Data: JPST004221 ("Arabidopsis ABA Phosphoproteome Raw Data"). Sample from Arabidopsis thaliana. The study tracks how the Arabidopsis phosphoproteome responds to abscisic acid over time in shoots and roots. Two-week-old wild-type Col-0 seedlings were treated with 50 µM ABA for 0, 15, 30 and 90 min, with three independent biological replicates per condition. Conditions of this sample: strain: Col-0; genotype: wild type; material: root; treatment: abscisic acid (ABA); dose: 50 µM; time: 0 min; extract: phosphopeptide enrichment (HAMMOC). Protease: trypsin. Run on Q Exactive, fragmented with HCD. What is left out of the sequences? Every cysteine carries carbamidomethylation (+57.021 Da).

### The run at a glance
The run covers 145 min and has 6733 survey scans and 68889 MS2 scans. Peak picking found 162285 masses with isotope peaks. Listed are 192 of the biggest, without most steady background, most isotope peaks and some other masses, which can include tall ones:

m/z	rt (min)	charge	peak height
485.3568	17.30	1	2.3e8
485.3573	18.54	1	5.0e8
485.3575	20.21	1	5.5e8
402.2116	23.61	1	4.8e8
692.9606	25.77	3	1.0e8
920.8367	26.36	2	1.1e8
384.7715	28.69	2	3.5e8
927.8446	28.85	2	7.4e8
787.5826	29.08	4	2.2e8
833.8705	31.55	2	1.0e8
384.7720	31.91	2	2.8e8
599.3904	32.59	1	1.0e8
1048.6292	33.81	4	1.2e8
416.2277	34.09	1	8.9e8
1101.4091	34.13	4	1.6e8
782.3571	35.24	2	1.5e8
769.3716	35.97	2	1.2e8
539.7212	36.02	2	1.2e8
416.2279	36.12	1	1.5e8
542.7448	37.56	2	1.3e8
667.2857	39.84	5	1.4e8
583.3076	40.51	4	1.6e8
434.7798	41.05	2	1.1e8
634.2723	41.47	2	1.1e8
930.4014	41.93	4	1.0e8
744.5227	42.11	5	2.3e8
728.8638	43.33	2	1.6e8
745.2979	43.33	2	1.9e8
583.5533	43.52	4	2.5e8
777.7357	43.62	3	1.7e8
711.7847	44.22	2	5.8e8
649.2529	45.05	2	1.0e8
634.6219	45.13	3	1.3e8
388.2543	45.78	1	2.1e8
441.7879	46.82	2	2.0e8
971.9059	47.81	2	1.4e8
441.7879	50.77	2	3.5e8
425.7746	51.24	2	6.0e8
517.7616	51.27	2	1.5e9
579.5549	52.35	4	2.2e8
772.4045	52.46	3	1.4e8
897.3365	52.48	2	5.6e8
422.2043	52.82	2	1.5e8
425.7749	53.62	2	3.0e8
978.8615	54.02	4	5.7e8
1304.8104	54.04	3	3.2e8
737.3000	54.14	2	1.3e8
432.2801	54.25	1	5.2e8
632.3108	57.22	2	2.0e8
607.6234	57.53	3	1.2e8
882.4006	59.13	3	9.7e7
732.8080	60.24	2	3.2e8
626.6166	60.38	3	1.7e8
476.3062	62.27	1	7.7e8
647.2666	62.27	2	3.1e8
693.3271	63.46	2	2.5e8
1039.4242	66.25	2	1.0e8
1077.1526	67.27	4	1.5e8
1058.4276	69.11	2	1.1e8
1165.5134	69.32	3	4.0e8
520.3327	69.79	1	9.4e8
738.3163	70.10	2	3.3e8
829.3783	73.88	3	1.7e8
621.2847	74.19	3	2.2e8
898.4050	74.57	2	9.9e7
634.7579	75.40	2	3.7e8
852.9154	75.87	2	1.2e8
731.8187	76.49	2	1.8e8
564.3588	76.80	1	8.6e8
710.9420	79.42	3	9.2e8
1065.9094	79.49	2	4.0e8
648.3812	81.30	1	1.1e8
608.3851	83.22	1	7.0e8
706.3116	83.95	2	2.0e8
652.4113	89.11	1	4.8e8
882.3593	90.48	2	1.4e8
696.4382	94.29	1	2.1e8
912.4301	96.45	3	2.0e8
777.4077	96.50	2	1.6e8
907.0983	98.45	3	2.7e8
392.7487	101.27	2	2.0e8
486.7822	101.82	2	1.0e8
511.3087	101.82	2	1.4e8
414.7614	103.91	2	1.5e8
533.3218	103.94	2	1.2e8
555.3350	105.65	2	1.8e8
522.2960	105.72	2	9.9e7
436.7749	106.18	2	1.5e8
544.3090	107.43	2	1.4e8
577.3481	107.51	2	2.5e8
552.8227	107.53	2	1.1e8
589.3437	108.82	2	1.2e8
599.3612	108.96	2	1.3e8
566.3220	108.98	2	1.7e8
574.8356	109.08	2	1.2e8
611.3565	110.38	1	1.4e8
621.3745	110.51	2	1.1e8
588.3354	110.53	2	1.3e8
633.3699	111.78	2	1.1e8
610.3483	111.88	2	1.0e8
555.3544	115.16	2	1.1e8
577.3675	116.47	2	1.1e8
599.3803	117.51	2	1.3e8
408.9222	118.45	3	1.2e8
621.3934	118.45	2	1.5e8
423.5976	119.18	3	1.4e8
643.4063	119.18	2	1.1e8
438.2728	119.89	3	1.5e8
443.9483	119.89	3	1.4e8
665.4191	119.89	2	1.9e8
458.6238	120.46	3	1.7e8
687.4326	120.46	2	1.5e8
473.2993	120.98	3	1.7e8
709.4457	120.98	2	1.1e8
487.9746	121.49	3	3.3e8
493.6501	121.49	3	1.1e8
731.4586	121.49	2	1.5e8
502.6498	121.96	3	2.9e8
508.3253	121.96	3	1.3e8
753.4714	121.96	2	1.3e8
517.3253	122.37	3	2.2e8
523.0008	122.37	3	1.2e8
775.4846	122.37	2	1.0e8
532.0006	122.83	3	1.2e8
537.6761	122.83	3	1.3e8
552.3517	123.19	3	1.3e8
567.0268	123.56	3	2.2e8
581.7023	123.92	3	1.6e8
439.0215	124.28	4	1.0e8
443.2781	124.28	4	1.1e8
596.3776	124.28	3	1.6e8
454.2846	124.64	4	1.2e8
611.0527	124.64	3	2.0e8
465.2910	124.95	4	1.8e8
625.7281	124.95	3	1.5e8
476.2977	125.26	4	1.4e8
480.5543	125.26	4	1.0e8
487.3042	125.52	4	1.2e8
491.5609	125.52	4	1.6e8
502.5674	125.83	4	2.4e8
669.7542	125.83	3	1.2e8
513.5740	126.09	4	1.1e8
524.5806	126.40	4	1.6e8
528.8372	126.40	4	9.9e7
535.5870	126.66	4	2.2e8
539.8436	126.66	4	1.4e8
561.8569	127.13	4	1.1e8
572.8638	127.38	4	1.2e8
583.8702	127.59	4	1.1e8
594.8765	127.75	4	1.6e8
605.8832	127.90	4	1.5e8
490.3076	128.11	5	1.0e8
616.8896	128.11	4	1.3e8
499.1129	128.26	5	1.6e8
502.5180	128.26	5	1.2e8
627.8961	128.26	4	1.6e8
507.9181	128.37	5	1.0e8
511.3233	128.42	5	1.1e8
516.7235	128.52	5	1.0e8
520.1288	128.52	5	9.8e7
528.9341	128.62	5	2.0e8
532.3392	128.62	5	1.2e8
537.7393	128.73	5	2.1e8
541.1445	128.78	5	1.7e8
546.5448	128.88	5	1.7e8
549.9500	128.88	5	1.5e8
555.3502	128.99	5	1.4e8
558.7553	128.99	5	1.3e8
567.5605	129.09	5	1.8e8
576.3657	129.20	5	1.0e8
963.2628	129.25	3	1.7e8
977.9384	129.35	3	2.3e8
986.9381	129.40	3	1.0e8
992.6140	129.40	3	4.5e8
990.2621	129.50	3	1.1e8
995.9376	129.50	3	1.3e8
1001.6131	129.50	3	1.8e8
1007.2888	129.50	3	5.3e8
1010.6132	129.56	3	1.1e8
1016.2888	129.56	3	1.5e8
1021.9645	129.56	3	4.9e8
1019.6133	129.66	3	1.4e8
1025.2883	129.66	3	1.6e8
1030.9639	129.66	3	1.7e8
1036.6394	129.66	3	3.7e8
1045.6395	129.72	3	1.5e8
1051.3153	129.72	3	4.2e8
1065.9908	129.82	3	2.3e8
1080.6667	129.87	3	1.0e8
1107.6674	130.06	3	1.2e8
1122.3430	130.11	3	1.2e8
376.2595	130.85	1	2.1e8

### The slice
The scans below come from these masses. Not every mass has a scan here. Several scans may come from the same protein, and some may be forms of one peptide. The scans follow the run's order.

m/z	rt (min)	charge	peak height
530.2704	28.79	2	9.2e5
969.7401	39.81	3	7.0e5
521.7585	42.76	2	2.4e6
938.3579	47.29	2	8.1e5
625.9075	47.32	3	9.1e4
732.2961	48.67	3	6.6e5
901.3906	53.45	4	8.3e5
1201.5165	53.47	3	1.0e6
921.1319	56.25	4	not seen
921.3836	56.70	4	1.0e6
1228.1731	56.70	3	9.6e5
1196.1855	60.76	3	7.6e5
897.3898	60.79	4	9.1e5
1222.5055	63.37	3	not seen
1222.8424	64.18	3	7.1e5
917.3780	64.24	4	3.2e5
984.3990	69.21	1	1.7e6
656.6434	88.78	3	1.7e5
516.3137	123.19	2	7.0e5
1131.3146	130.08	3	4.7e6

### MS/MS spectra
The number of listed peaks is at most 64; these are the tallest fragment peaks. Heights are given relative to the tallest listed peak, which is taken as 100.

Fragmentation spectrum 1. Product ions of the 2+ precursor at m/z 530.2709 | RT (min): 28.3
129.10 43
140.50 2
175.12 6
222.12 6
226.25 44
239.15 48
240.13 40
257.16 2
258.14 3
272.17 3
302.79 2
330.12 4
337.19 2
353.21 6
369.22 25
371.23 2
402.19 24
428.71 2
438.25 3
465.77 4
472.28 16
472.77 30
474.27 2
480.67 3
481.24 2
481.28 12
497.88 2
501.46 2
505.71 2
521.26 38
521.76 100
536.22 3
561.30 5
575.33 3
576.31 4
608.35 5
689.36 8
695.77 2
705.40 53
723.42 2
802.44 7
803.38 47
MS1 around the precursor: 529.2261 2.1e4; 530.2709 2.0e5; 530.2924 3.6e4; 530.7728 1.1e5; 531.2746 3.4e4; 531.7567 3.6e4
Peptide matches:
1. QKPGLS(+79.97)PPR 99%
Source protein: Uncharacterized zinc finger CCHC domain-containing protein At4g19190 (At4g19190, Q8VZ67)
Labelled peaks:
129.10 43 ?
140.50 2 ?
175.12 6 y1
222.12 6 ?
226.25 44 ?
239.15 48 b2-H2O
240.13 40 b2-NH3
257.16 2 b2
258.14 3 ?
272.17 3 y2
302.79 2 ?
330.12 4 ?
337.19 2 b3-NH3
353.21 6 y7-H3PO4(2+)
369.22 25 y3
371.23 2 ?
402.19 24 y7(2+)
428.71 2 ?
438.25 3 y4-H3PO4
465.77 4 ?
472.28 16 ?
472.77 30 ?
474.27 2 ?
480.67 3 ?
481.24 2 ?
481.28 12 prec-H3PO4(2+)
497.88 2 ?
501.46 2 ?
505.71 2 ?
521.26 38 prec-H2O(2+)
521.76 100 prec-NH3(2+)
536.22 3 y4
561.30 5 ?
575.33 3 ?
576.31 4 ?
608.35 5 y6-H3PO4
689.36 8 ?
695.77 2 ?
705.40 53 y7-H3PO4
723.42 2 ?
802.44 7 ?
803.38 47 y7

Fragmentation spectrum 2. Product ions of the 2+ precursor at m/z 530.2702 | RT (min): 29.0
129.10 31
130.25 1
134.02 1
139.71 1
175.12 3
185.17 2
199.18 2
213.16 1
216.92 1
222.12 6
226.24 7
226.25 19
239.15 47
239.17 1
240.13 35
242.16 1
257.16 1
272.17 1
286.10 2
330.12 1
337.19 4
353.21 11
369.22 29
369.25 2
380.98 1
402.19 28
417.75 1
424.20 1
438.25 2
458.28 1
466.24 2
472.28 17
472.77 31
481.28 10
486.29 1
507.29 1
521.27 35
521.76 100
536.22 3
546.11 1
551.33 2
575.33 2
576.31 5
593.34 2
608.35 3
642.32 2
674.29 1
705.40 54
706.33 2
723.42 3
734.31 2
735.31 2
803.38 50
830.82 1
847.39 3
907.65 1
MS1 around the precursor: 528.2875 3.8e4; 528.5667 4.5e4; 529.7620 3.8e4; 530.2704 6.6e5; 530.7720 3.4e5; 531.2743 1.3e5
Same precursor as scan 1. Recurring here: scan 1's b2, y1, y2, y3, y4, y7 and y7(2+).
Peptide matches:
1. QKPGLS(+79.97)PPR 99%
Source protein: Uncharacterized zinc finger CCHC domain-containing protein At4g19190 (At4g19190, Q8VZ67)
Labelled peaks:
129.10 31 ?
130.25 1 ?
134.02 1 ?
139.71 1 ?
175.12 3 y1
185.17 2 ?
199.18 2 ?
213.16 1 ?
216.92 1 ?
222.12 6 ?
226.24 7 ?
226.25 19 ?
239.15 47 b2-H2O
239.17 1 ?
240.13 35 b2-NH3
242.16 1 ?
257.16 1 b2
272.17 1 y2
286.10 2 ?
330.12 1 ?
337.19 4 b3-NH3
353.21 11 y7-H3PO4(2+)
369.22 29 y3
369.25 2 ?
380.98 1 ?
402.19 28 y7(2+)
417.75 1 ?
424.20 1 ?
438.25 2 y4-H3PO4
458.28 1 ?
466.24 2 y8(2+)
472.28 17 ?
472.77 31 ?
481.28 10 prec-H3PO4(2+)
486.29 1 ?
507.29 1 b5-NH3
521.27 35 prec-H2O(2+)
521.76 100 prec-NH3(2+)
536.22 3 y4
546.11 1 ?
551.33 2 y5-H3PO4
575.33 2 ?
576.31 5 ?
593.34 2 b6-H3PO4
608.35 3 y6-H3PO4
642.32 2 ?
674.29 1 b6-NH3
705.40 54 y7-H3PO4
706.33 2 y6
723.42 3 ?
734.31 2 ?
735.31 2 ?
803.38 50 y7
830.82 1 ?
847.39 3 ?
907.65 1 ?

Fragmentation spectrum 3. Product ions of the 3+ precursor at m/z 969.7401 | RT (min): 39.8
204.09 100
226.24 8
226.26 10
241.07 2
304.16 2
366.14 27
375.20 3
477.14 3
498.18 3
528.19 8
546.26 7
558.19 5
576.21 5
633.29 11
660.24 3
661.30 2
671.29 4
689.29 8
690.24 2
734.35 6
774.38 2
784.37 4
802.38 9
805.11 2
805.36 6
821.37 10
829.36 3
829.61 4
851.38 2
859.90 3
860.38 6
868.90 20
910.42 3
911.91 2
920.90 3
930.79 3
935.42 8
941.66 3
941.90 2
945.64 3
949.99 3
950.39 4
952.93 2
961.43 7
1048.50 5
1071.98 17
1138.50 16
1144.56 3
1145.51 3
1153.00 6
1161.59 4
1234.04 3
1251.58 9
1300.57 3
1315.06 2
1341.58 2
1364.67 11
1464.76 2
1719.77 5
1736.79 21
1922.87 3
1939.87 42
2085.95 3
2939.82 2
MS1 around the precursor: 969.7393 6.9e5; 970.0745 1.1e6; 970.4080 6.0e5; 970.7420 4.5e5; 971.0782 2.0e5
Peptide matches: unknown

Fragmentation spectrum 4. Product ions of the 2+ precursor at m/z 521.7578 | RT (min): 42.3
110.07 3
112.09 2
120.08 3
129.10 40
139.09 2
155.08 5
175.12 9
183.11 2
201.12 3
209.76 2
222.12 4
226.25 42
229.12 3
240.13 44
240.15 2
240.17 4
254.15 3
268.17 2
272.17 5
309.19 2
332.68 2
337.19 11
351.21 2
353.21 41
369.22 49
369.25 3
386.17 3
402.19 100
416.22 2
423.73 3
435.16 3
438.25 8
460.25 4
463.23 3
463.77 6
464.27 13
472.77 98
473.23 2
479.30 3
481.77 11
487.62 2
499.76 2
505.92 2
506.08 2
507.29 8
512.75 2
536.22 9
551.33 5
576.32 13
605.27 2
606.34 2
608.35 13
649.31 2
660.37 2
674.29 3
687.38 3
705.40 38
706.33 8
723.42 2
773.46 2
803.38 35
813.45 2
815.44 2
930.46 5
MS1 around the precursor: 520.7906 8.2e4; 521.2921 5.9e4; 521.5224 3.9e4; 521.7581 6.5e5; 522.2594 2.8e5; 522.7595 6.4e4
Relative to scan 2, this peptide measures about 17.02 Da lighter. Shared peaks include scan 2's y1, y2, y3, y4, y6, y7 and y7(2+). Moved by the same mass: that scan's b2 to 240.13.
Peptide matches:
1. (-17.03)-QKPGLS(+79.97)PPR 99%
Source protein: Uncharacterized zinc finger CCHC domain-containing protein At4g19190 (At4g19190, Q8VZ67)
Labelled peaks:
110.07 3 ?
112.09 2 imm R-NH3
120.08 3 ?
129.10 40 ?
139.09 2 ?
155.08 5 internal-PG
175.12 9 y1
183.11 2 ?
201.12 3 ?
209.76 2 ?
222.12 4 b2-H2O
226.25 42 ?
229.12 3 ?
240.13 44 b2
240.15 2 ?
240.17 4 ?
254.15 3 b5(2+)
268.17 2 internal-PGL
272.17 5 y2
309.19 2 a3
332.68 2 ?
337.19 11 b3
351.21 2 y3-H2O
353.21 41 y7-H3PO4(2+)
369.22 49 y3
369.25 3 ?
386.17 3 b7(2+)
402.19 100 y7(2+)
416.22 2 ?
423.73 3 ?
435.16 3 internal-PGLS(+79.97)
438.25 8 y4-H3PO4
460.25 4 ?
463.23 3 ?
463.77 6 ?
464.27 13 ?
472.77 98 prec-H3PO4(2+)
473.23 2 ?
479.30 3 a5
481.77 11 ?
487.62 2 ?
499.76 2 ?
505.92 2 ?
506.08 2 ?
507.29 8 b5
512.75 2 prec-H2O(2+)
536.22 9 y4
551.33 5 y5-H3PO4
576.32 13 b6-H3PO4
605.27 2 ?
606.34 2 ?
608.35 13 y6-H3PO4
649.31 2 y5
660.37 2 ?
674.29 3 b6
687.38 3 ?
705.40 38 y7-H3PO4
706.33 8 y6
723.42 2 ?
773.46 2 ?
803.38 35 y7
813.45 2 ?
815.44 2 ?
930.46 5 ?

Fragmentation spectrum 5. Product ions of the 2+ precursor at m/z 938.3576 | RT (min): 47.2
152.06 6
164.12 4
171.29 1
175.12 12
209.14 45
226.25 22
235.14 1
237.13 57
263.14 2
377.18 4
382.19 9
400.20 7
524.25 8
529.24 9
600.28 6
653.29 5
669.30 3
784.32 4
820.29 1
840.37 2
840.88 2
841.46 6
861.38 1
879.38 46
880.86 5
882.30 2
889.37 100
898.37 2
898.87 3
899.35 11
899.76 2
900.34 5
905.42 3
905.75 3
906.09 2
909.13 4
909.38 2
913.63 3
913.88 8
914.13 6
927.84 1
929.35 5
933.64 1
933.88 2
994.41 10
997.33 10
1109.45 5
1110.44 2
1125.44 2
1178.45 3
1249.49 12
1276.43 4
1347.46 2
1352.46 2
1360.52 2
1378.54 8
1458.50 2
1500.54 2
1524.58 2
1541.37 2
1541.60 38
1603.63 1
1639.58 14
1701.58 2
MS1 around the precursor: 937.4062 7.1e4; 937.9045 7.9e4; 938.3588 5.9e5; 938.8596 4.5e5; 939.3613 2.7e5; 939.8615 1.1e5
Peptide matches:
1. HVYEAS(+79.97)DDPEEFSDR 99%
Source protein: Uncharacterized zinc finger CCHC domain-containing protein At4g19190 (At4g19190, Q8VZ67)
Labelled peaks:
152.06 6 ?
164.12 4 ?
171.29 1 ?
175.12 12 y1
209.14 45 a2
226.25 22 ?
235.14 1 internal-VY-CO
237.13 57 b2
263.14 2 internal-VY
377.18 4 y3
382.19 9 b3-H2O
400.20 7 b3
524.25 8 y4
529.24 9 b4
600.28 6 b5
653.29 5 y5
669.30 3 b6-H3PO4
784.32 4 b7-H3PO4
820.29 1 y13(2+)
840.37 2 ?
840.88 2 ?
841.46 6 ?
861.38 1 y7-H2O
879.38 46 y7
880.86 5 ?
882.30 2 b7
889.37 100 prec-H3PO4(2+)
898.37 2 ?
898.87 3 ?
899.35 11 b8-H3PO4
899.76 2 ?
900.34 5 ?
905.42 3 ?
905.75 3 ?
906.09 2 ?
909.13 4 ?
909.38 2 ?
913.63 3 ?
913.88 8 ?
914.13 6 ?
927.84 1 ?
929.35 5 prec-H2O(2+)
933.64 1 ?
933.88 2 ?
994.41 10 y8
997.33 10 b8
1109.45 5 y9
1110.44 2 ?
1125.44 2 b10-H3PO4
1178.45 3 y10-H3PO4
1249.49 12 y11-H3PO4
1276.43 4 y10
1347.46 2 y11
1352.46 2 b11
1360.52 2 ?
1378.54 8 y12-H3PO4
1458.50 2 y12-H2O
1500.54 2 ?
1524.58 2 ?
1541.37 2 ?
1541.60 38 y13-H3PO4
1603.63 1 b14-H3PO4
1639.58 14 y13
1701.58 2 b14

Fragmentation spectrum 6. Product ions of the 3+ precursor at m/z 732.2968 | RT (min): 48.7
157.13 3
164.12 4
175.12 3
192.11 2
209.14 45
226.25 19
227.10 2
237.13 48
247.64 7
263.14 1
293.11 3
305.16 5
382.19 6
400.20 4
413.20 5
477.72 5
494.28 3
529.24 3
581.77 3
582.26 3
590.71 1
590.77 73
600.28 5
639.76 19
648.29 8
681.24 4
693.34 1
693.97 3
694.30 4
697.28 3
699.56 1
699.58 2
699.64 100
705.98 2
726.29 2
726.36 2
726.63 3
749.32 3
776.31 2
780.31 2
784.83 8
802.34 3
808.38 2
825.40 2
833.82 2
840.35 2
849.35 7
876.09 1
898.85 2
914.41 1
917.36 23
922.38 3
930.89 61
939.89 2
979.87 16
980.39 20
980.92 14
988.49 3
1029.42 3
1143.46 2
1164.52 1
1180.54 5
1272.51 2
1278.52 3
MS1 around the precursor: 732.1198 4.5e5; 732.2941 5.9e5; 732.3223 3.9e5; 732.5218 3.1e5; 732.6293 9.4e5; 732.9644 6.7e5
Compared with scan 5, this peptide measures about 319.17 Da heavier. Shared peaks include scan 5's b2, b3, b4, b5 and y1. Moved by the same mass, divided by the ion's charge: that scan's y13(2+) to 979.87 (y15(2+) here).
Peptide matches:
1. HVYEASDDPEEFS(+79.97)DRYR 99%
Source protein: Uncharacterized zinc finger CCHC domain-containing protein At4g19190 (At4g19190, Q8VZ67)
Labelled peaks:
157.13 3 ?
164.12 4 ?
175.12 3 y1
192.11 2 ?
209.14 45 a2
226.25 19 ?
227.10 2 internal-PE
237.13 48 b2
247.64 7 y3(2+)
263.14 1 internal-VY
293.11 3 internal-YE
305.16 5 y4(2+)
382.19 6 b3-H2O
400.20 4 b3
413.20 5 y6-H3PO4(2+)
477.72 5 y7-H3PO4(2+)
494.28 3 y3
529.24 3 b4
581.77 3 ?
582.26 3 b5-H2O
590.71 1 ?
590.77 73 y9-H3PO4(2+)
600.28 5 b5
639.76 19 y9(2+)
648.29 8 y10-H3PO4(2+)
681.24 4 ?
693.34 1 ?
693.97 3 ?
694.30 4 ?
697.28 3 y10(2+)
699.56 1 ?
699.58 2 ?
699.64 100 prec-H3PO4(3+)
705.98 2 ?
726.29 2 prec-H2O(3+)
726.36 2 ?
726.63 3 prec-NH3(3+)
749.32 3 y12-H3PO4(2+)
776.31 2 y5
780.31 2 ?
784.83 8 y13-H3PO4(2+)
802.34 3 b7
808.38 2 ?
825.40 2 y6-H3PO4
833.82 2 y13(2+)
840.35 2 ?
849.35 7 y14-H3PO4(2+)
876.09 1 ?
898.85 2 ?
914.41 1 ?
917.36 23 b8
922.38 3 ?
930.89 61 y15-H3PO4(2+)
939.89 2 ?
979.87 16 y15(2+)
980.39 20 ?
980.92 14 ?
988.49 3 ?
1029.42 3 y16(2+)
1143.46 2 b10
1164.52 1 ?
1180.54 5 y9-H3PO4
1272.51 2 b11
1278.52 3 y9

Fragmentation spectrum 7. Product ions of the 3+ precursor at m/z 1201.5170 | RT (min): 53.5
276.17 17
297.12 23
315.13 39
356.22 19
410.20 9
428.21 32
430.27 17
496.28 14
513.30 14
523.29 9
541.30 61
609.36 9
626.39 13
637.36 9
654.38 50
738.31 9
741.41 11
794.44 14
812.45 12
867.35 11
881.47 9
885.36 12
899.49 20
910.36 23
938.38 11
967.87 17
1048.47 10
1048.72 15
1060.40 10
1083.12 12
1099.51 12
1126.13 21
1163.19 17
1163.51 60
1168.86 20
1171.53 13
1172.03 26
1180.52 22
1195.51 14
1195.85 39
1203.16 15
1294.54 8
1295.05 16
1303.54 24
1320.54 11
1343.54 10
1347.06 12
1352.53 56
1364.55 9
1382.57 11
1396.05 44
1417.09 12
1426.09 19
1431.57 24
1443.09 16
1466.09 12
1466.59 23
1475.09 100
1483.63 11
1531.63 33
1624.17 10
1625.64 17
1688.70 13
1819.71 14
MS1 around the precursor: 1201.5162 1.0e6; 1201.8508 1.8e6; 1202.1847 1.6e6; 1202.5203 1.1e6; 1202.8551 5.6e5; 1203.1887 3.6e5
Peptide matches:
1. LIEGQISASPASEEAGQN(+0.98)GHHAS(+79.97)SPQAEEM(+15.99)GETR 90%
Source protein: Protein RBL (RBL, Q5E915)
Labelled peaks:
276.17 17 y2
297.12 23 internal-EGQ-H2O
315.13 39 internal-EGQ
356.22 19 b3
410.20 9 ?
428.21 32 internal-IEGQ
430.27 17 ?
496.28 14 ?
513.30 14 a5
523.29 9 b5-H2O
541.30 61 b5
609.36 9 ?
626.39 13 a6
637.36 9 b6-NH3
654.38 50 b6
738.31 9 y6
741.41 11 b7
794.44 14 b8-H2O
812.45 12 b8
867.35 11 y7
881.47 9 b9-H2O
885.36 12 ?
899.49 20 b9
910.36 23 y16(2+)
938.38 11 y8
967.87 17 y17(2+)
1048.47 10 ?
1048.72 15 ?
1060.40 10 y19(2+)
1083.12 12 y31(3+)
1099.51 12 y10-CH4SO
1126.13 21 y32(3+)
1163.19 17 ?
1163.51 60 y10
1168.86 20 prec-H3PO4(3+)
1171.53 13 b24-H3PO4(2+)
1172.03 26 b24-H3PO4(2+) M+1
1180.52 22 ?
1195.51 14 prec-H2O(3+)
1195.85 39 prec-NH3(3+)
1203.16 15 ?
1294.54 8 ?
1295.05 16 ?
1303.54 24 y25-H3PO4(2+)
1320.54 11 ?
1343.54 10 y25-H2O(2+)
1347.06 12 y26-H3PO4(2+)
1352.53 56 y25(2+)
1364.55 9 ?
1382.57 11 y27-H3PO4(2+)
1396.05 44 y26(2+)
1417.09 12 ?
1426.09 19 y28-H3PO4(2+)
1431.57 24 y27(2+)
1443.09 16 y28-CH4SO(2+)
1466.09 12 y28-H2O(2+)
1466.59 23 y28-H2O(2+) M+1
1475.09 100 y28(2+)
1483.63 11 ?
1531.63 33 y29(2+)
1624.17 10 y31(2+)
1625.64 17 y14
1688.70 13 y32(2+)
1819.71 14 y16

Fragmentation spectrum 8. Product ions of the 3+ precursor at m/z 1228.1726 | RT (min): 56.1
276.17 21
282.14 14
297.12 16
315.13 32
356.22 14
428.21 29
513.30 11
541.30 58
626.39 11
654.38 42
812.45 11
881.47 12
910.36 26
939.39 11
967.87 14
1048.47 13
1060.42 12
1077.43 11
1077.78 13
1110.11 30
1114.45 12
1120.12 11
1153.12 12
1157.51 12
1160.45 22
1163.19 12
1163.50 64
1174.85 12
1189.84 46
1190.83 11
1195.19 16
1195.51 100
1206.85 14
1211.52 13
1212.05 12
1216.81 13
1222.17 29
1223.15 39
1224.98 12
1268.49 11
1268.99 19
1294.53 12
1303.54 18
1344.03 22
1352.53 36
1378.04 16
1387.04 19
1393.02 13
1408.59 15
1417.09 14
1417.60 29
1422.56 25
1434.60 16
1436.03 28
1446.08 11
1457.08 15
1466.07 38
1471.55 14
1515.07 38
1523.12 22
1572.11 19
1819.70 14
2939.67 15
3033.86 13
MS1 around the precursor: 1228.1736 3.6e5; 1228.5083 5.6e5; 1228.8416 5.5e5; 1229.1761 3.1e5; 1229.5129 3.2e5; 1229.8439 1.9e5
Against scan 7, this peptide measures about 79.97 Da heavier. Recurring here: scan 7's b8, y2, y10, y16, y16(2+), y17(2+), y19(2+) and y25(2+). Shifted by that mass, divided by the ion's charge: that scan's y26(2+) to 1436.03, y27(2+) to 1471.55, y28(2+) to 1515.07.
Peptide matches:
1. LIEGQISAS(+79.97)PASEEAGQN(+0.98)GHHAS(+79.97)SPQAEEM(+15.99)GETR 90%
Source protein: Protein RBL (RBL, Q5E915)
Labelled peaks:
276.17 21 y2
282.14 14 ?
297.12 16 internal-EGQ-H2O
315.13 32 internal-EGQ
356.22 14 b3
428.21 29 internal-IEGQ
513.30 11 a5
541.30 58 b5
626.39 11 a6
654.38 42 b6
812.45 11 b8
881.47 12 b9-H3PO4
910.36 26 y16(2+)
939.39 11 ?
967.87 14 y17(2+)
1048.47 13 ?
1060.42 12 y19(2+)
1077.43 11 ?
1077.78 13 ?
1110.11 30 ?
1114.45 12 ?
1120.12 11 ?
1153.12 12 ?
1157.51 12 ?
1160.45 22 y21(2+)
1163.19 12 ?
1163.50 64 y10
1174.85 12 ?
1189.84 46 ?
1190.83 11 ?
1195.19 16 ?
1195.51 100 prec-H3PO4(3+)
1206.85 14 prec-CH4SO(3+)
1211.52 13 b24-H3PO4(2+)
1212.05 12 ?
1216.81 13 ?
1222.17 29 prec-H2O(3+)
1223.15 39 ?
1224.98 12 y22(2+)
1268.49 11 y23(2+)
1268.99 19 y23(2+) M+1
1294.53 12 ?
1303.54 18 y25-H3PO4(2+)
1344.03 22 y25-NH3(2+)
1352.53 36 y25(2+)
1378.04 16 ?
1387.04 19 y26-H3PO4(2+)
1393.02 13 ?
1408.59 15 b27(2+)
1417.09 14 ?
1417.60 29 ?
1422.56 25 y27-H3PO4(2+)
1434.60 16 ?
1436.03 28 y26(2+)
1446.08 11 ?
1457.08 15 ?
1466.07 38 y28-H3PO4(2+)
1471.55 14 y27(2+)
1515.07 38 y28(2+)
1523.12 22 ?
1572.11 19 ?
1819.70 14 y16
2939.67 15 ?
3033.86 13 ?

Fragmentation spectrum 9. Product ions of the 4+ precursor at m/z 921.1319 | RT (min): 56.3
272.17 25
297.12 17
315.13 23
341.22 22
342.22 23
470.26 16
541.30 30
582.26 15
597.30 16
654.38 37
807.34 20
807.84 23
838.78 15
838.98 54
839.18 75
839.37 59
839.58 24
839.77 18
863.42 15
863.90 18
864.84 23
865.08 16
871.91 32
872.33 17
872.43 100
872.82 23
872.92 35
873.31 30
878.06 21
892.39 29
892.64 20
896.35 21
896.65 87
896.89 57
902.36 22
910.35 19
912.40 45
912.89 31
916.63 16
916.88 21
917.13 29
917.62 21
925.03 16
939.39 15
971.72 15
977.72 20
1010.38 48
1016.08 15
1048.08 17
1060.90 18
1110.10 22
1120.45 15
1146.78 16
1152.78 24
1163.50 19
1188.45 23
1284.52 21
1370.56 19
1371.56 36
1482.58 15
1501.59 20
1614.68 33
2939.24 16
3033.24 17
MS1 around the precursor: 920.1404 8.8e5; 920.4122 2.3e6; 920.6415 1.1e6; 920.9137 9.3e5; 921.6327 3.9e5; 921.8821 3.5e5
Peptide matches:
1. LIEGQISAS(+79.97)PASEEAGQNGHHASS(+79.97)PQAEEM(+15.99)GETR 30%
2. LIEGQISAS(+79.97)PASEEAGQNGHHAS(+79.97)SPQAEEM(+15.99)GETR 15%
Same sequence; the site is what is uncertain.
Source protein: Protein RBL (RBL, Q5E915), if the peptide is right
Labelled peaks (top candidate):
272.17 25 ?
297.12 17 ?
315.13 23 ?
341.22 22 ?
342.22 23 ?
470.26 16 ?
541.30 30 b5
582.26 15 y10(2+)
597.30 16 ?
654.38 37 b6
807.34 20 ?
807.84 23 ?
838.78 15 ?
838.98 54 ?
839.18 75 ?
839.37 59 ?
839.58 24 ?
839.77 18 ?
863.42 15 ?
863.90 18 ?
864.84 23 ?
865.08 16 ?
871.91 32 ?
872.33 17 ?
872.43 100 ?
872.82 23 ?
872.92 35 ?
873.31 30 ?
878.06 21 ?
892.39 29 ?
892.64 20 ?
896.35 21 ?
896.65 87 prec-H3PO4(4+)
896.89 57 prec-H3PO4(4+) M+1
902.36 22 ?
910.35 19 y16(2+)
912.40 45 ?
912.89 31 ?
916.63 16 prec-H2O(4+)
916.88 21 prec-NH3(4+)
917.13 29 prec-NH3(4+) M+1
917.62 21 ?
925.03 16 ?
939.39 15 ?
971.72 15 ?
977.72 20 ?
1010.38 48 ?
1016.08 15 ?
1048.08 17 ?
1060.90 18 ?
1110.10 22 ?
1120.45 15 ?
1146.78 16 ?
1152.78 24 ?
1163.50 19 y10
1188.45 23 ?
1284.52 21 ?
1370.56 19 ?
1371.56 36 ?
1482.58 15 ?
1501.59 20 ?
1614.68 33 y31-H3PO4(2+)
2939.24 16 ?
3033.24 17 ?

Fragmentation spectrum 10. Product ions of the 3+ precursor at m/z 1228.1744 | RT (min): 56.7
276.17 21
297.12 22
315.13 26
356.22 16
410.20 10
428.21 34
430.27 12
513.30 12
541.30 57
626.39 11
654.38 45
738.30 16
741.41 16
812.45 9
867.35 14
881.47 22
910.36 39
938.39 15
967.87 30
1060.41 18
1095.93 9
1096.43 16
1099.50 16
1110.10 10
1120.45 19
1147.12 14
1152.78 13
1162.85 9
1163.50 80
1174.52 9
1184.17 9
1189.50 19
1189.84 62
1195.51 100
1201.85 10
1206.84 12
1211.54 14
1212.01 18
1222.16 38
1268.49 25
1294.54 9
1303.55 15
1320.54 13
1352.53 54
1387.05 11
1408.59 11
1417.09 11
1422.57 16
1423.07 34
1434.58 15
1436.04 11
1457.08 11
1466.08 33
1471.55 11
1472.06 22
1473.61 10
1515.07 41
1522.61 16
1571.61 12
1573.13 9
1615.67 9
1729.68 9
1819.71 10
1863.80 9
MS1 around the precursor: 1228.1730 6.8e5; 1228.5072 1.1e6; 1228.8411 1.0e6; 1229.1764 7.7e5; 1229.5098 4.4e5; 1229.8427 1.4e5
Same precursor as scan 8. A modification may sit on another residue here, which would move the fragments between the two sites. Shared peaks include scan 8's y16(2+), y17(2+), y19(2+), y23(2+), y25(2+), y26(2+), y27(2+) and y28(2+).
Peptide matches:
1. LIEGQISAS(+79.97)PASEEAGQN(+0.98)GHHASS(+79.97)PQAEEM(+15.99)GETR 90%
Source protein: Protein RBL (RBL, Q5E915)
Labelled peaks:
276.17 21 y2
297.12 22 internal-EGQ-H2O
315.13 26 internal-EGQ
356.22 16 b3
410.20 10 ?
428.21 34 internal-IEGQ
430.27 12 ?
513.30 12 a5
541.30 57 b5
626.39 11 a6
654.38 45 b6
738.30 16 y6
741.41 16 b7
812.45 9 b8
867.35 14 y7
881.47 22 b9-H3PO4
910.36 39 y16(2+)
938.39 15 y8
967.87 30 y17(2+)
1060.41 18 y19(2+)
1095.93 9 y20(2+)
1096.43 16 y20(2+) M+1
1099.50 16 y10-CH4SO
1110.10 10 ?
1120.45 19 ?
1147.12 14 ?
1152.78 13 y32(3+)
1162.85 9 ?
1163.50 80 y10
1174.52 9 ?
1184.17 9 ?
1189.50 19 ?
1189.84 62 ?
1195.51 100 prec-H3PO4(3+)
1201.85 10 ?
1206.84 12 prec-CH4SO(3+)
1211.54 14 ?
1212.01 18 ?
1222.16 38 prec-H2O(3+)
1268.49 25 y23(2+)
1294.54 9 ?
1303.55 15 y25-H3PO4(2+)
1320.54 13 ?
1352.53 54 y25(2+)
1387.05 11 y26-H3PO4(2+)
1408.59 11 b27(2+)
1417.09 11 ?
1422.57 16 y27-H3PO4(2+)
1423.07 34 y27-H3PO4(2+) M+1
1434.58 15 ?
1436.04 11 y26(2+)
1457.08 11 ?
1466.08 33 y28-H3PO4(2+)
1471.55 11 y27(2+)
1472.06 22 y27(2+) M+1
1473.61 10 ?
1515.07 41 y28(2+)
1522.61 16 y29-H3PO4(2+)
1571.61 12 y29(2+)
1573.13 9 ?
1615.67 9 ?
1729.68 9 ?
1819.71 10 y16
1863.80 9 b18

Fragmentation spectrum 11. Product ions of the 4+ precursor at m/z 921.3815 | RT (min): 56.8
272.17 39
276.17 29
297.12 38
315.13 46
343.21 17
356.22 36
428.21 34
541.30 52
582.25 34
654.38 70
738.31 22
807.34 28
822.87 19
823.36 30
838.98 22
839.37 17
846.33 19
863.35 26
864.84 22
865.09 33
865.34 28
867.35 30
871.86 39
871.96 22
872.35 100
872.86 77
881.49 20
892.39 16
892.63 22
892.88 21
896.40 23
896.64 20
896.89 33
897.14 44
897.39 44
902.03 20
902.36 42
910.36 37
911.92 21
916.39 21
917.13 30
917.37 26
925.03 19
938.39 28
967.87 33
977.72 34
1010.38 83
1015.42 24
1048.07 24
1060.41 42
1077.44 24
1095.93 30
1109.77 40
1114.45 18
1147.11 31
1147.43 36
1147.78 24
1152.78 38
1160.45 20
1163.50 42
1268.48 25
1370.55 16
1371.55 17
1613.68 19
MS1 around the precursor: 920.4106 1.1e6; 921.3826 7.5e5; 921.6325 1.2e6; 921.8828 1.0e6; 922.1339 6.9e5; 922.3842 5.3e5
Same neutral mass as scan 8, at another charge. Recurring here: scan 8's b6, y2, y10, y16(2+), y17(2+), y19(2+), y21(2+) and y23(2+).
Peptide matches:
1. LIEGQISAS(+79.97)PASEEAGQN(+0.98)GHHAS(+79.97)SPQAEEM(+15.99)GETR 90%
Source protein: Protein RBL (RBL, Q5E915)
Labelled peaks:
272.17 39 ?
276.17 29 y2
297.12 38 internal-EGQ-H2O
315.13 46 internal-EGQ
343.21 17 ?
356.22 36 b3
428.21 34 internal-IEGQ
541.30 52 b5
582.25 34 y10(2+)
654.38 70 b6
738.31 22 y6
807.34 28 ?
822.87 19 ?
823.36 30 ?
838.98 22 ?
839.37 17 ?
846.33 19 ?
863.35 26 ?
864.84 22 y32(4+)
865.09 33 y32(4+) M+1
865.34 28 y32(4+) M+2
867.35 30 y7
871.86 39 ?
871.96 22 ?
872.35 100 ?
872.86 77 ?
881.49 20 ?
892.39 16 ?
892.63 22 ?
892.88 21 ?
896.40 23 ?
896.64 20 ?
896.89 33 prec-H3PO4(4+)
897.14 44 prec-H3PO4(4+) M+1
897.39 44 prec-H3PO4(4+) M+2
902.03 20 y25(3+)
902.36 42 y25(3+) M+1
910.36 37 y16(2+)
911.92 21 ?
916.39 21 ?
917.13 30 prec-NH3(4+)
917.37 26 ?
925.03 19 ?
938.39 28 y8
967.87 33 y17(2+)
977.72 34 ?
1010.38 83 y28(3+)
1015.42 24 ?
1048.07 24 y29(3+)
1060.41 42 y19(2+)
1077.44 24 ?
1095.93 30 y20(2+)
1109.77 40 y31(3+)
1114.45 18 ?
1147.11 31 ?
1147.43 36 ?
1147.78 24 ?
1152.78 38 y32(3+)
1160.45 20 y21(2+)
1163.50 42 y10
1268.48 25 y23(2+)
1370.55 16 ?
1371.55 17 ?
1613.68 19 ?

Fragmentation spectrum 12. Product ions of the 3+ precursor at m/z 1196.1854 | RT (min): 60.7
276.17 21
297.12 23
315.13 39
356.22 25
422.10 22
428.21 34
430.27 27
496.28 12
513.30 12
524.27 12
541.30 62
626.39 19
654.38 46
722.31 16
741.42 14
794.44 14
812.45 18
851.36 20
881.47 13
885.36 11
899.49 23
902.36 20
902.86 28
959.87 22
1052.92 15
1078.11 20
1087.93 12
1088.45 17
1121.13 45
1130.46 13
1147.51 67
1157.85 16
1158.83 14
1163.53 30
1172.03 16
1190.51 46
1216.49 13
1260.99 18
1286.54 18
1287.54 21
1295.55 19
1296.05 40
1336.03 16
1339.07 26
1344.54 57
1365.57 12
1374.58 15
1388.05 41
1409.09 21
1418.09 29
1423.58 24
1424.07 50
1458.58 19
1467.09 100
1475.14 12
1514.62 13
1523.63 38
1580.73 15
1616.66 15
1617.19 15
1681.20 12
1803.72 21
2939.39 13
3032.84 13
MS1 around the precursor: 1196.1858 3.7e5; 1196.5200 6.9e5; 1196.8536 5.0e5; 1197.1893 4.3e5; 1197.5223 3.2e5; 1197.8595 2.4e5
Compared with scan 7, the neutral mass is about 15.99 Da lighter. Recurring here: that scan's b3, b5, b6, b7, b8, b9 and y2. Moved by the same mass, divided by the ion's charge: scan 7's y6 to 722.31, y7 to 851.36, y10 to 1147.51, y16 to 1803.72, y16(2+) to 902.36.
Peptide matches:
1. LIEGQISASPASEEAGQN(+0.98)GHHAS(+79.97)SPQAEEMGETR 90%
Source protein: Protein RBL (RBL, Q5E915)
Labelled peaks:
276.17 21 y2
297.12 23 internal-EGQ-H2O
315.13 39 internal-EGQ
356.22 25 b3
422.10 22 ?
428.21 34 internal-IEGQ
430.27 27 ?
496.28 12 ?
513.30 12 a5
524.27 12 b5-NH3
541.30 62 b5
626.39 19 a6
654.38 46 b6
722.31 16 y6
741.42 14 b7
794.44 14 b8-H2O
812.45 18 b8
851.36 20 y7
881.47 13 b9-H2O
885.36 11 ?
899.49 23 b9
902.36 20 y16(2+)
902.86 28 y16(2+) M+1
959.87 22 y17(2+)
1052.92 15 ?
1078.11 20 ?
1087.93 12 y20(2+)
1088.45 17 ?
1121.13 45 ?
1130.46 13 ?
1147.51 67 y10
1157.85 16 ?
1158.83 14 ?
1163.53 30 prec-H3PO4(3+)
1172.03 16 ?
1190.51 46 prec-NH3(3+)
1216.49 13 ?
1260.99 18 ?
1286.54 18 ?
1287.54 21 ?
1295.55 19 y25-H3PO4(2+)
1296.05 40 y25-H3PO4(2+) M+1
1336.03 16 y25-NH3(2+)
1339.07 26 y26-H3PO4(2+)
1344.54 57 y25(2+)
1365.57 12 ?
1374.58 15 y13-H3PO4
1388.05 41 y26(2+)
1409.09 21 ?
1418.09 29 y28-H3PO4(2+)
1423.58 24 y27(2+)
1424.07 50 y27(2+) M+1
1458.58 19 y28-NH3(2+)
1467.09 100 y28(2+)
1475.14 12 ?
1514.62 13 y29-H2O(2+)
1523.63 38 y29(2+)
1580.73 15 ?
1616.66 15 ?
1617.19 15 ?
1681.20 12 ?
1803.72 21 y16
2939.39 13 ?
3032.84 13 ?

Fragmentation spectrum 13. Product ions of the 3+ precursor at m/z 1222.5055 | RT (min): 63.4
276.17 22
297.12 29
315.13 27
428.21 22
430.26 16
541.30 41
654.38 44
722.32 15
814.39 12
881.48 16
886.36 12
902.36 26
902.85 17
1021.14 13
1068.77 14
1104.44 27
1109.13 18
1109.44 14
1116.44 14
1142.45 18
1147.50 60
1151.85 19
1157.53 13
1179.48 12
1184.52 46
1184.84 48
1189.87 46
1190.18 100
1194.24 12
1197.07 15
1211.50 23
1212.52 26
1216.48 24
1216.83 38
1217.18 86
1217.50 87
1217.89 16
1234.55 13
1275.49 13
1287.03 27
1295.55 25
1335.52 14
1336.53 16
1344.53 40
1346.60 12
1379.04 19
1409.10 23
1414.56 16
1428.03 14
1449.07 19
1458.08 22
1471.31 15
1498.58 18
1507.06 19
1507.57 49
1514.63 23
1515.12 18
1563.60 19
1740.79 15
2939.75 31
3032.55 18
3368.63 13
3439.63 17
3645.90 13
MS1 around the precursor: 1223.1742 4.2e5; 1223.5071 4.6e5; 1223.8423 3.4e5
Against scan 12, this peptide measures about 78.96 Da heavier. The peaks in common include that scan's b5, b6, y2, y6, y10 and y16(2+).
Peptide matches:
1. LIEGQISAS(+79.97)PASEEAGQNGHHAS(+79.97)SPQAEEMGETR 55%
2. LIEGQISAS(+79.97)PASEEAGQNGHHASS(+79.97)PQAEEMGETR 15%
3. LIEGQISASPAS(+79.97)EEAGQNGHHAS(+79.97)SPQAEEMGETR 10%
4. LIEGQIS(+79.97)ASPASEEAGQNGHHAS(+79.97)SPQAEEMGETR 5%
Same sequence; the site is what is uncertain.
Source protein: Protein RBL (RBL, Q5E915)
Labelled peaks (top candidate):
276.17 22 y2
297.12 29 internal-EGQ-H2O
315.13 27 internal-EGQ
428.21 22 internal-IEGQ
430.26 16 ?
541.30 41 b5
654.38 44 b6
722.32 15 y6
814.39 12 ?
881.48 16 b9-H3PO4
886.36 12 ?
902.36 26 y16(2+)
902.85 17 ?
1021.14 13 ?
1068.77 14 ?
1104.44 27 ?
1109.13 18 ?
1109.44 14 ?
1116.44 14 ?
1142.45 18 ?
1147.50 60 y10
1151.85 19 ?
1157.53 13 ?
1179.48 12 ?
1184.52 46 ?
1184.84 48 ?
1189.87 46 ?
1190.18 100 ?
1194.24 12 ?
1197.07 15 ?
1211.50 23 ?
1212.52 26 ?
1216.48 24 ?
1216.83 38 prec-NH3(3+)
1217.18 86 ?
1217.50 87 y11-NH3
1217.89 16 ?
1234.55 13 ?
1275.49 13 ?
1287.03 27 ?
1295.55 25 ?
1335.52 14 y25-NH3(2+)
1336.53 16 ?
1344.53 40 ?
1346.60 12 ?
1379.04 19 ?
1409.10 23 ?
1414.56 16 ?
1428.03 14 ?
1449.07 19 ?
1458.08 22 ?
1471.31 15 ?
1498.58 18 ?
1507.06 19 ?
1507.57 49 ?
1514.63 23 ?
1515.12 18 ?
1563.60 19 ?
1740.79 15 ?
2939.75 31 ?
3032.55 18 ?
3368.63 13 ?
3439.63 17 ?
3645.90 13 ?

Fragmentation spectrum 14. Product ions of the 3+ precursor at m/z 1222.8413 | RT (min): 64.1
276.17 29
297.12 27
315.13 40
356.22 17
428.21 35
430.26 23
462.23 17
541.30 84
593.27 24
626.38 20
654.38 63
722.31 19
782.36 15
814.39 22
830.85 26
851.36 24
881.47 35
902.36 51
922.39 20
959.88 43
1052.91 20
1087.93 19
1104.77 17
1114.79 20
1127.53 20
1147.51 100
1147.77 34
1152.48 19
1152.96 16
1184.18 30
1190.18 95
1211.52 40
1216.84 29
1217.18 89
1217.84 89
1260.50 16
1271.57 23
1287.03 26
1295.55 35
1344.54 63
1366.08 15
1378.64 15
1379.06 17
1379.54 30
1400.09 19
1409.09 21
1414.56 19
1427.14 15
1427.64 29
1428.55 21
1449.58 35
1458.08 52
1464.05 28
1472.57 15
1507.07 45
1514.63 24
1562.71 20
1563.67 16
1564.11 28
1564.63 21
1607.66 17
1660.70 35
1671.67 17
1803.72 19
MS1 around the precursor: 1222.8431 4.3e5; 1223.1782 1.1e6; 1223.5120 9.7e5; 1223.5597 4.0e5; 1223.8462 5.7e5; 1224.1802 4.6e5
Compared with scan 12, the neutral mass is about 79.97 Da heavier. Shared peaks include scan 12's y2, y6, y7, y10, y16, y16(2+), y17(2+) and y20(2+). Moved by the same mass, divided by the ion's charge: scan 12's y28(2+) to 1507.07.
Peptide matches:
1. LIEGQISASPAS(+79.97)EEAGQN(+0.98)GHHASS(+79.97)PQAEEMGETR 90%
Source protein: Protein RBL (RBL, Q5E915)
Labelled peaks:
276.17 29 y2
297.12 27 internal-EGQ-H2O
315.13 40 internal-EGQ
356.22 17 b3
428.21 35 internal-IEGQ
430.26 23 ?
462.23 17 y4
541.30 84 b5
593.27 24 y5
626.38 20 a6
654.38 63 b6
722.31 19 y6
782.36 15 ?
814.39 22 ?
830.85 26 ?
851.36 24 y7
881.47 35 b9-H2O
902.36 51 y16(2+)
922.39 20 y8
959.88 43 y17(2+)
1052.91 20 ?
1087.93 19 y20(2+)
1104.77 17 ?
1114.79 20 ?
1127.53 20 ?
1147.51 100 y10
1147.77 34 ?
1152.48 19 ?
1152.96 16 ?
1184.18 30 ?
1190.18 95 prec-H3PO4(3+)
1211.52 40 b24-H3PO4(2+)
1216.84 29 prec-H2O(3+)
1217.18 89 prec-H2O(3+) M+1
1217.84 89 ?
1260.50 16 b24(2+)
1271.57 23 ?
1287.03 26 ?
1295.55 35 ?
1344.54 63 ?
1366.08 15 ?
1378.64 15 ?
1379.06 17 ?
1379.54 30 ?
1400.09 19 ?
1409.09 21 ?
1414.56 19 y27-H3PO4(2+)
1427.14 15 ?
1427.64 29 ?
1428.55 21 ?
1449.58 35 ?
1458.08 52 y28-H3PO4(2+)
1464.05 28 ?
1472.57 15 y13
1507.07 45 y28(2+)
1514.63 24 y29-H3PO4(2+)
1562.71 20 ?
1563.67 16 ?
1564.11 28 ?
1564.63 21 ?
1607.66 17 ?
1660.70 35 ?
1671.67 17 y32-H3PO4(2+)
1803.72 19 y16

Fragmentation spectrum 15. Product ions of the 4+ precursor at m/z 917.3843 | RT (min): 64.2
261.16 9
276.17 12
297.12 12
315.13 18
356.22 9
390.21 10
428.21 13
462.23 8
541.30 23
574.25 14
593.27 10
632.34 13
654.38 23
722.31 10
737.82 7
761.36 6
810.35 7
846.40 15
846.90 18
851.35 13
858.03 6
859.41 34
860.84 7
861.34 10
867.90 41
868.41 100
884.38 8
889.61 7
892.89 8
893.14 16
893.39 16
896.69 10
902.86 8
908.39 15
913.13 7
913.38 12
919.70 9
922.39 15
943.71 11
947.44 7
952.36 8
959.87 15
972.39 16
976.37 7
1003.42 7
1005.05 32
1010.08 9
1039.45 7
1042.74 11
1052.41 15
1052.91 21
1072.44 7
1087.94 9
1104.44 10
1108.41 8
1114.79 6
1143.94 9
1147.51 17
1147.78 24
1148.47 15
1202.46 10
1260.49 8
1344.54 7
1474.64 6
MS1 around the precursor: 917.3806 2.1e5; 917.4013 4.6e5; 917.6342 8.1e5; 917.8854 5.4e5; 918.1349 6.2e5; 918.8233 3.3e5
The same neutral mass as scan 14, in a different charge state and at about the same time. A modification may sit on another residue here, which would move the fragments between the two sites. Shared peaks include that scan's y4, y5, y6, y7, y8, y10, y17(2+) and y20(2+).
Peptide matches:
1. LIEGQISASPAS(+79.97)EEAGQN(+0.98)GHHAS(+79.97)SPQAEEMGETR 90%
Source protein: Protein RBL (RBL, Q5E915)
Labelled peaks:
261.16 9 ?
276.17 12 y2
297.12 12 internal-EGQ-H2O
315.13 18 internal-EGQ
356.22 9 b3
390.21 10 ?
428.21 13 internal-IEGQ
462.23 8 y4
541.30 23 b5
574.25 14 y10(2+)
593.27 10 y5
632.34 13 ?
654.38 23 b6
722.31 10 y6
737.82 7 ?
761.36 6 ?
810.35 7 ?
846.40 15 ?
846.90 18 ?
851.35 13 y7
858.03 6 ?
859.41 34 ?
860.84 7 y32(4+)
861.34 10 ?
867.90 41 ?
868.41 100 ?
884.38 8 ?
889.61 7 ?
892.89 8 prec-H3PO4(4+)
893.14 16 prec-H3PO4(4+) M+1
893.39 16 prec-H3PO4(4+) M+2
896.69 10 ?
902.86 8 ?
908.39 15 ?
913.13 7 prec-NH3(4+)
913.38 12 prec-NH3(4+) M+1
919.70 9 ?
922.39 15 y8
943.71 11 ?
947.44 7 ?
952.36 8 y26(3+)
959.87 15 y17(2+)
972.39 16 ?
976.37 7 ?
1003.42 7 y19-H3PO4(2+)
1005.05 32 y28(3+)
1010.08 9 ?
1039.45 7 ?
1042.74 11 y29(3+)
1052.41 15 y19(2+)
1052.91 21 y19(2+) M+1
1072.44 7 ?
1087.94 9 y20(2+)
1104.44 10 y31(3+)
1108.41 8 ?
1114.79 6 ?
1143.94 9 y21-NH3(2+)
1147.51 17 y10
1147.78 24 ?
1148.47 15 ?
1202.46 10 ?
1260.49 8 ?
1344.54 7 ?
1474.64 6 b14-H2O

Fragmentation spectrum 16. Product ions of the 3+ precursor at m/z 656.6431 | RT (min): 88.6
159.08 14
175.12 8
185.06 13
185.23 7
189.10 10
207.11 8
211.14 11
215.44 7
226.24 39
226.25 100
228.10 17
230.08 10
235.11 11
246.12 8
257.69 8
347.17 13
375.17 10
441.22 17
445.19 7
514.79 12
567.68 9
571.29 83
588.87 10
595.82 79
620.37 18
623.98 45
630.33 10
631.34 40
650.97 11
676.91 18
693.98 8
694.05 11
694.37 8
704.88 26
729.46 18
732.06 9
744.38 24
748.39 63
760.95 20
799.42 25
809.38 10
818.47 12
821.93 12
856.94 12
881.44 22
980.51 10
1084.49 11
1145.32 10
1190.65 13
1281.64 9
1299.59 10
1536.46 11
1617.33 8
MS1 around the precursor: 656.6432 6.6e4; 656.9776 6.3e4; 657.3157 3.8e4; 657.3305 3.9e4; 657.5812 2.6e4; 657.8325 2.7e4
Peptide matches:
1. TGS(+79.97)FSFAPIVHNNINNR 90%
2. T(+79.97)GSFSFAPIVHNNINNR 5%
Same sequence; the site is what is uncertain.
Source protein: Protein ABIL4 (ABIL4, Q9FHY1)
Labelled peaks (top candidate):
159.08 14 b2
175.12 8 y1
185.06 13 ?
185.23 7 ?
189.10 10 ?
207.11 8 internal-FS-CO
211.14 11 internal-PI
215.44 7 ?
226.24 39 ?
226.25 100 ?
228.10 17 b3-H3PO4
230.08 10 ?
235.11 11 internal-FS
246.12 8 ?
257.69 8 ?
347.17 13 ?
375.17 10 b4-H3PO4
441.22 17 y7(2+)
445.19 7 ?
514.79 12 ?
567.68 9 ?
571.29 83 ?
588.87 10 ?
595.82 79 y10(2+)
620.37 18 ?
623.98 45 prec-H3PO4(3+)
630.33 10 y5
631.34 40 y11(2+)
650.97 11 prec-NH3(3+)
676.91 18 ?
693.98 8 ?
694.05 11 ?
694.37 8 ?
704.88 26 y12(2+)
729.46 18 ?
732.06 9 ?
744.38 24 y6
748.39 63 y13(2+)
760.95 20 ?
799.42 25 ?
809.38 10 ?
818.47 12 ?
821.93 12 y14(2+)
856.94 12 ?
881.44 22 y7
980.51 10 y8
1084.49 11 ?
1145.32 10 ?
1190.65 13 y10
1281.64 9 ?
1299.59 10 ?
1536.46 11 ?
1617.33 8 ?

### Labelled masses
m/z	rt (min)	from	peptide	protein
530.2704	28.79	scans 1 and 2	QKPGLS(+79.97)PPR	At4g19190
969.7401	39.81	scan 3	unlabelled	-
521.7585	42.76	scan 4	(-17.03)-QKPGLS(+79.97)PPR	At4g19190
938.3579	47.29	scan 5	HVYEAS(+79.97)DDPEEFSDR	At4g19190
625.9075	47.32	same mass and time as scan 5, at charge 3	HVYEAS(+79.97)DDPEEFSDR	At4g19190
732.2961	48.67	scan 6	HVYEASDDPEEFS(+79.97)DRYR	At4g19190
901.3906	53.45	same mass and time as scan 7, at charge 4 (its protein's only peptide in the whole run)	LIEGQISASPASEEAGQN(+0.98)GHHAS(+79.97)SPQAEEM(+15.99)GETR	RBL (rests on one peptide)
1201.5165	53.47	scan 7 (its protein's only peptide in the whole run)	LIEGQISASPASEEAGQN(+0.98)GHHAS(+79.97)SPQAEEM(+15.99)GETR	RBL (rests on one peptide)
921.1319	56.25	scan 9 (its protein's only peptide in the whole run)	LIEGQISAS(+79.97)PASEEAGQNGHHASS(+79.97)PQAEEM(+15.99)GETR (only a guess)	RBL, if the peptide is right (rests on one peptide)
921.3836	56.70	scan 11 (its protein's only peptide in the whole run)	LIEGQISAS(+79.97)PASEEAGQN(+0.98)GHHAS(+79.97)SPQAEEM(+15.99)GETR	RBL (rests on one peptide)
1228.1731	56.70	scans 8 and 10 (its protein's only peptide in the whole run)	LIEGQISAS(+79.97)PASEEAGQN(+0.98)GHHASS(+79.97)PQAEEM(+15.99)GETR	RBL (rests on one peptide)
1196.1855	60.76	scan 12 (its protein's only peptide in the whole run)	LIEGQISASPASEEAGQN(+0.98)GHHAS(+79.97)SPQAEEMGETR	RBL (rests on one peptide)
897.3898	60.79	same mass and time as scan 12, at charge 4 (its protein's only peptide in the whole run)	LIEGQISASPASEEAGQN(+0.98)GHHAS(+79.97)SPQAEEMGETR	RBL (rests on one peptide)
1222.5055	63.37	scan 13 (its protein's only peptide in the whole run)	LIEGQISAS(+79.97)PASEEAGQNGHHAS(+79.97)SPQAEEMGETR (site uncertain)	RBL (rests on one peptide)
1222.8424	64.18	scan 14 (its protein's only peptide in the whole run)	LIEGQISASPAS(+79.97)EEAGQN(+0.98)GHHASS(+79.97)PQAEEMGETR	RBL (rests on one peptide)
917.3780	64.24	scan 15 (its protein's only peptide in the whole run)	LIEGQISASPAS(+79.97)EEAGQN(+0.98)GHHAS(+79.97)SPQAEEMGETR	RBL (rests on one peptide)
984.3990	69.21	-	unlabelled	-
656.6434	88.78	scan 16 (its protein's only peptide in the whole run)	TGS(+79.97)FSFAPIVHNNINNR (site uncertain)	ABIL4 (rests on one peptide)
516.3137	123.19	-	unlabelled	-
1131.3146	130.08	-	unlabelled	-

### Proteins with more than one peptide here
- Scans 1, 2, 4, 5 and 6: 3 peptides of Uncharacterized zinc finger CCHC domain-containing protein At4g19190 (At4g19190, Q8VZ67). These scans cover residues 267-275 and 536-552 of its 595 residues.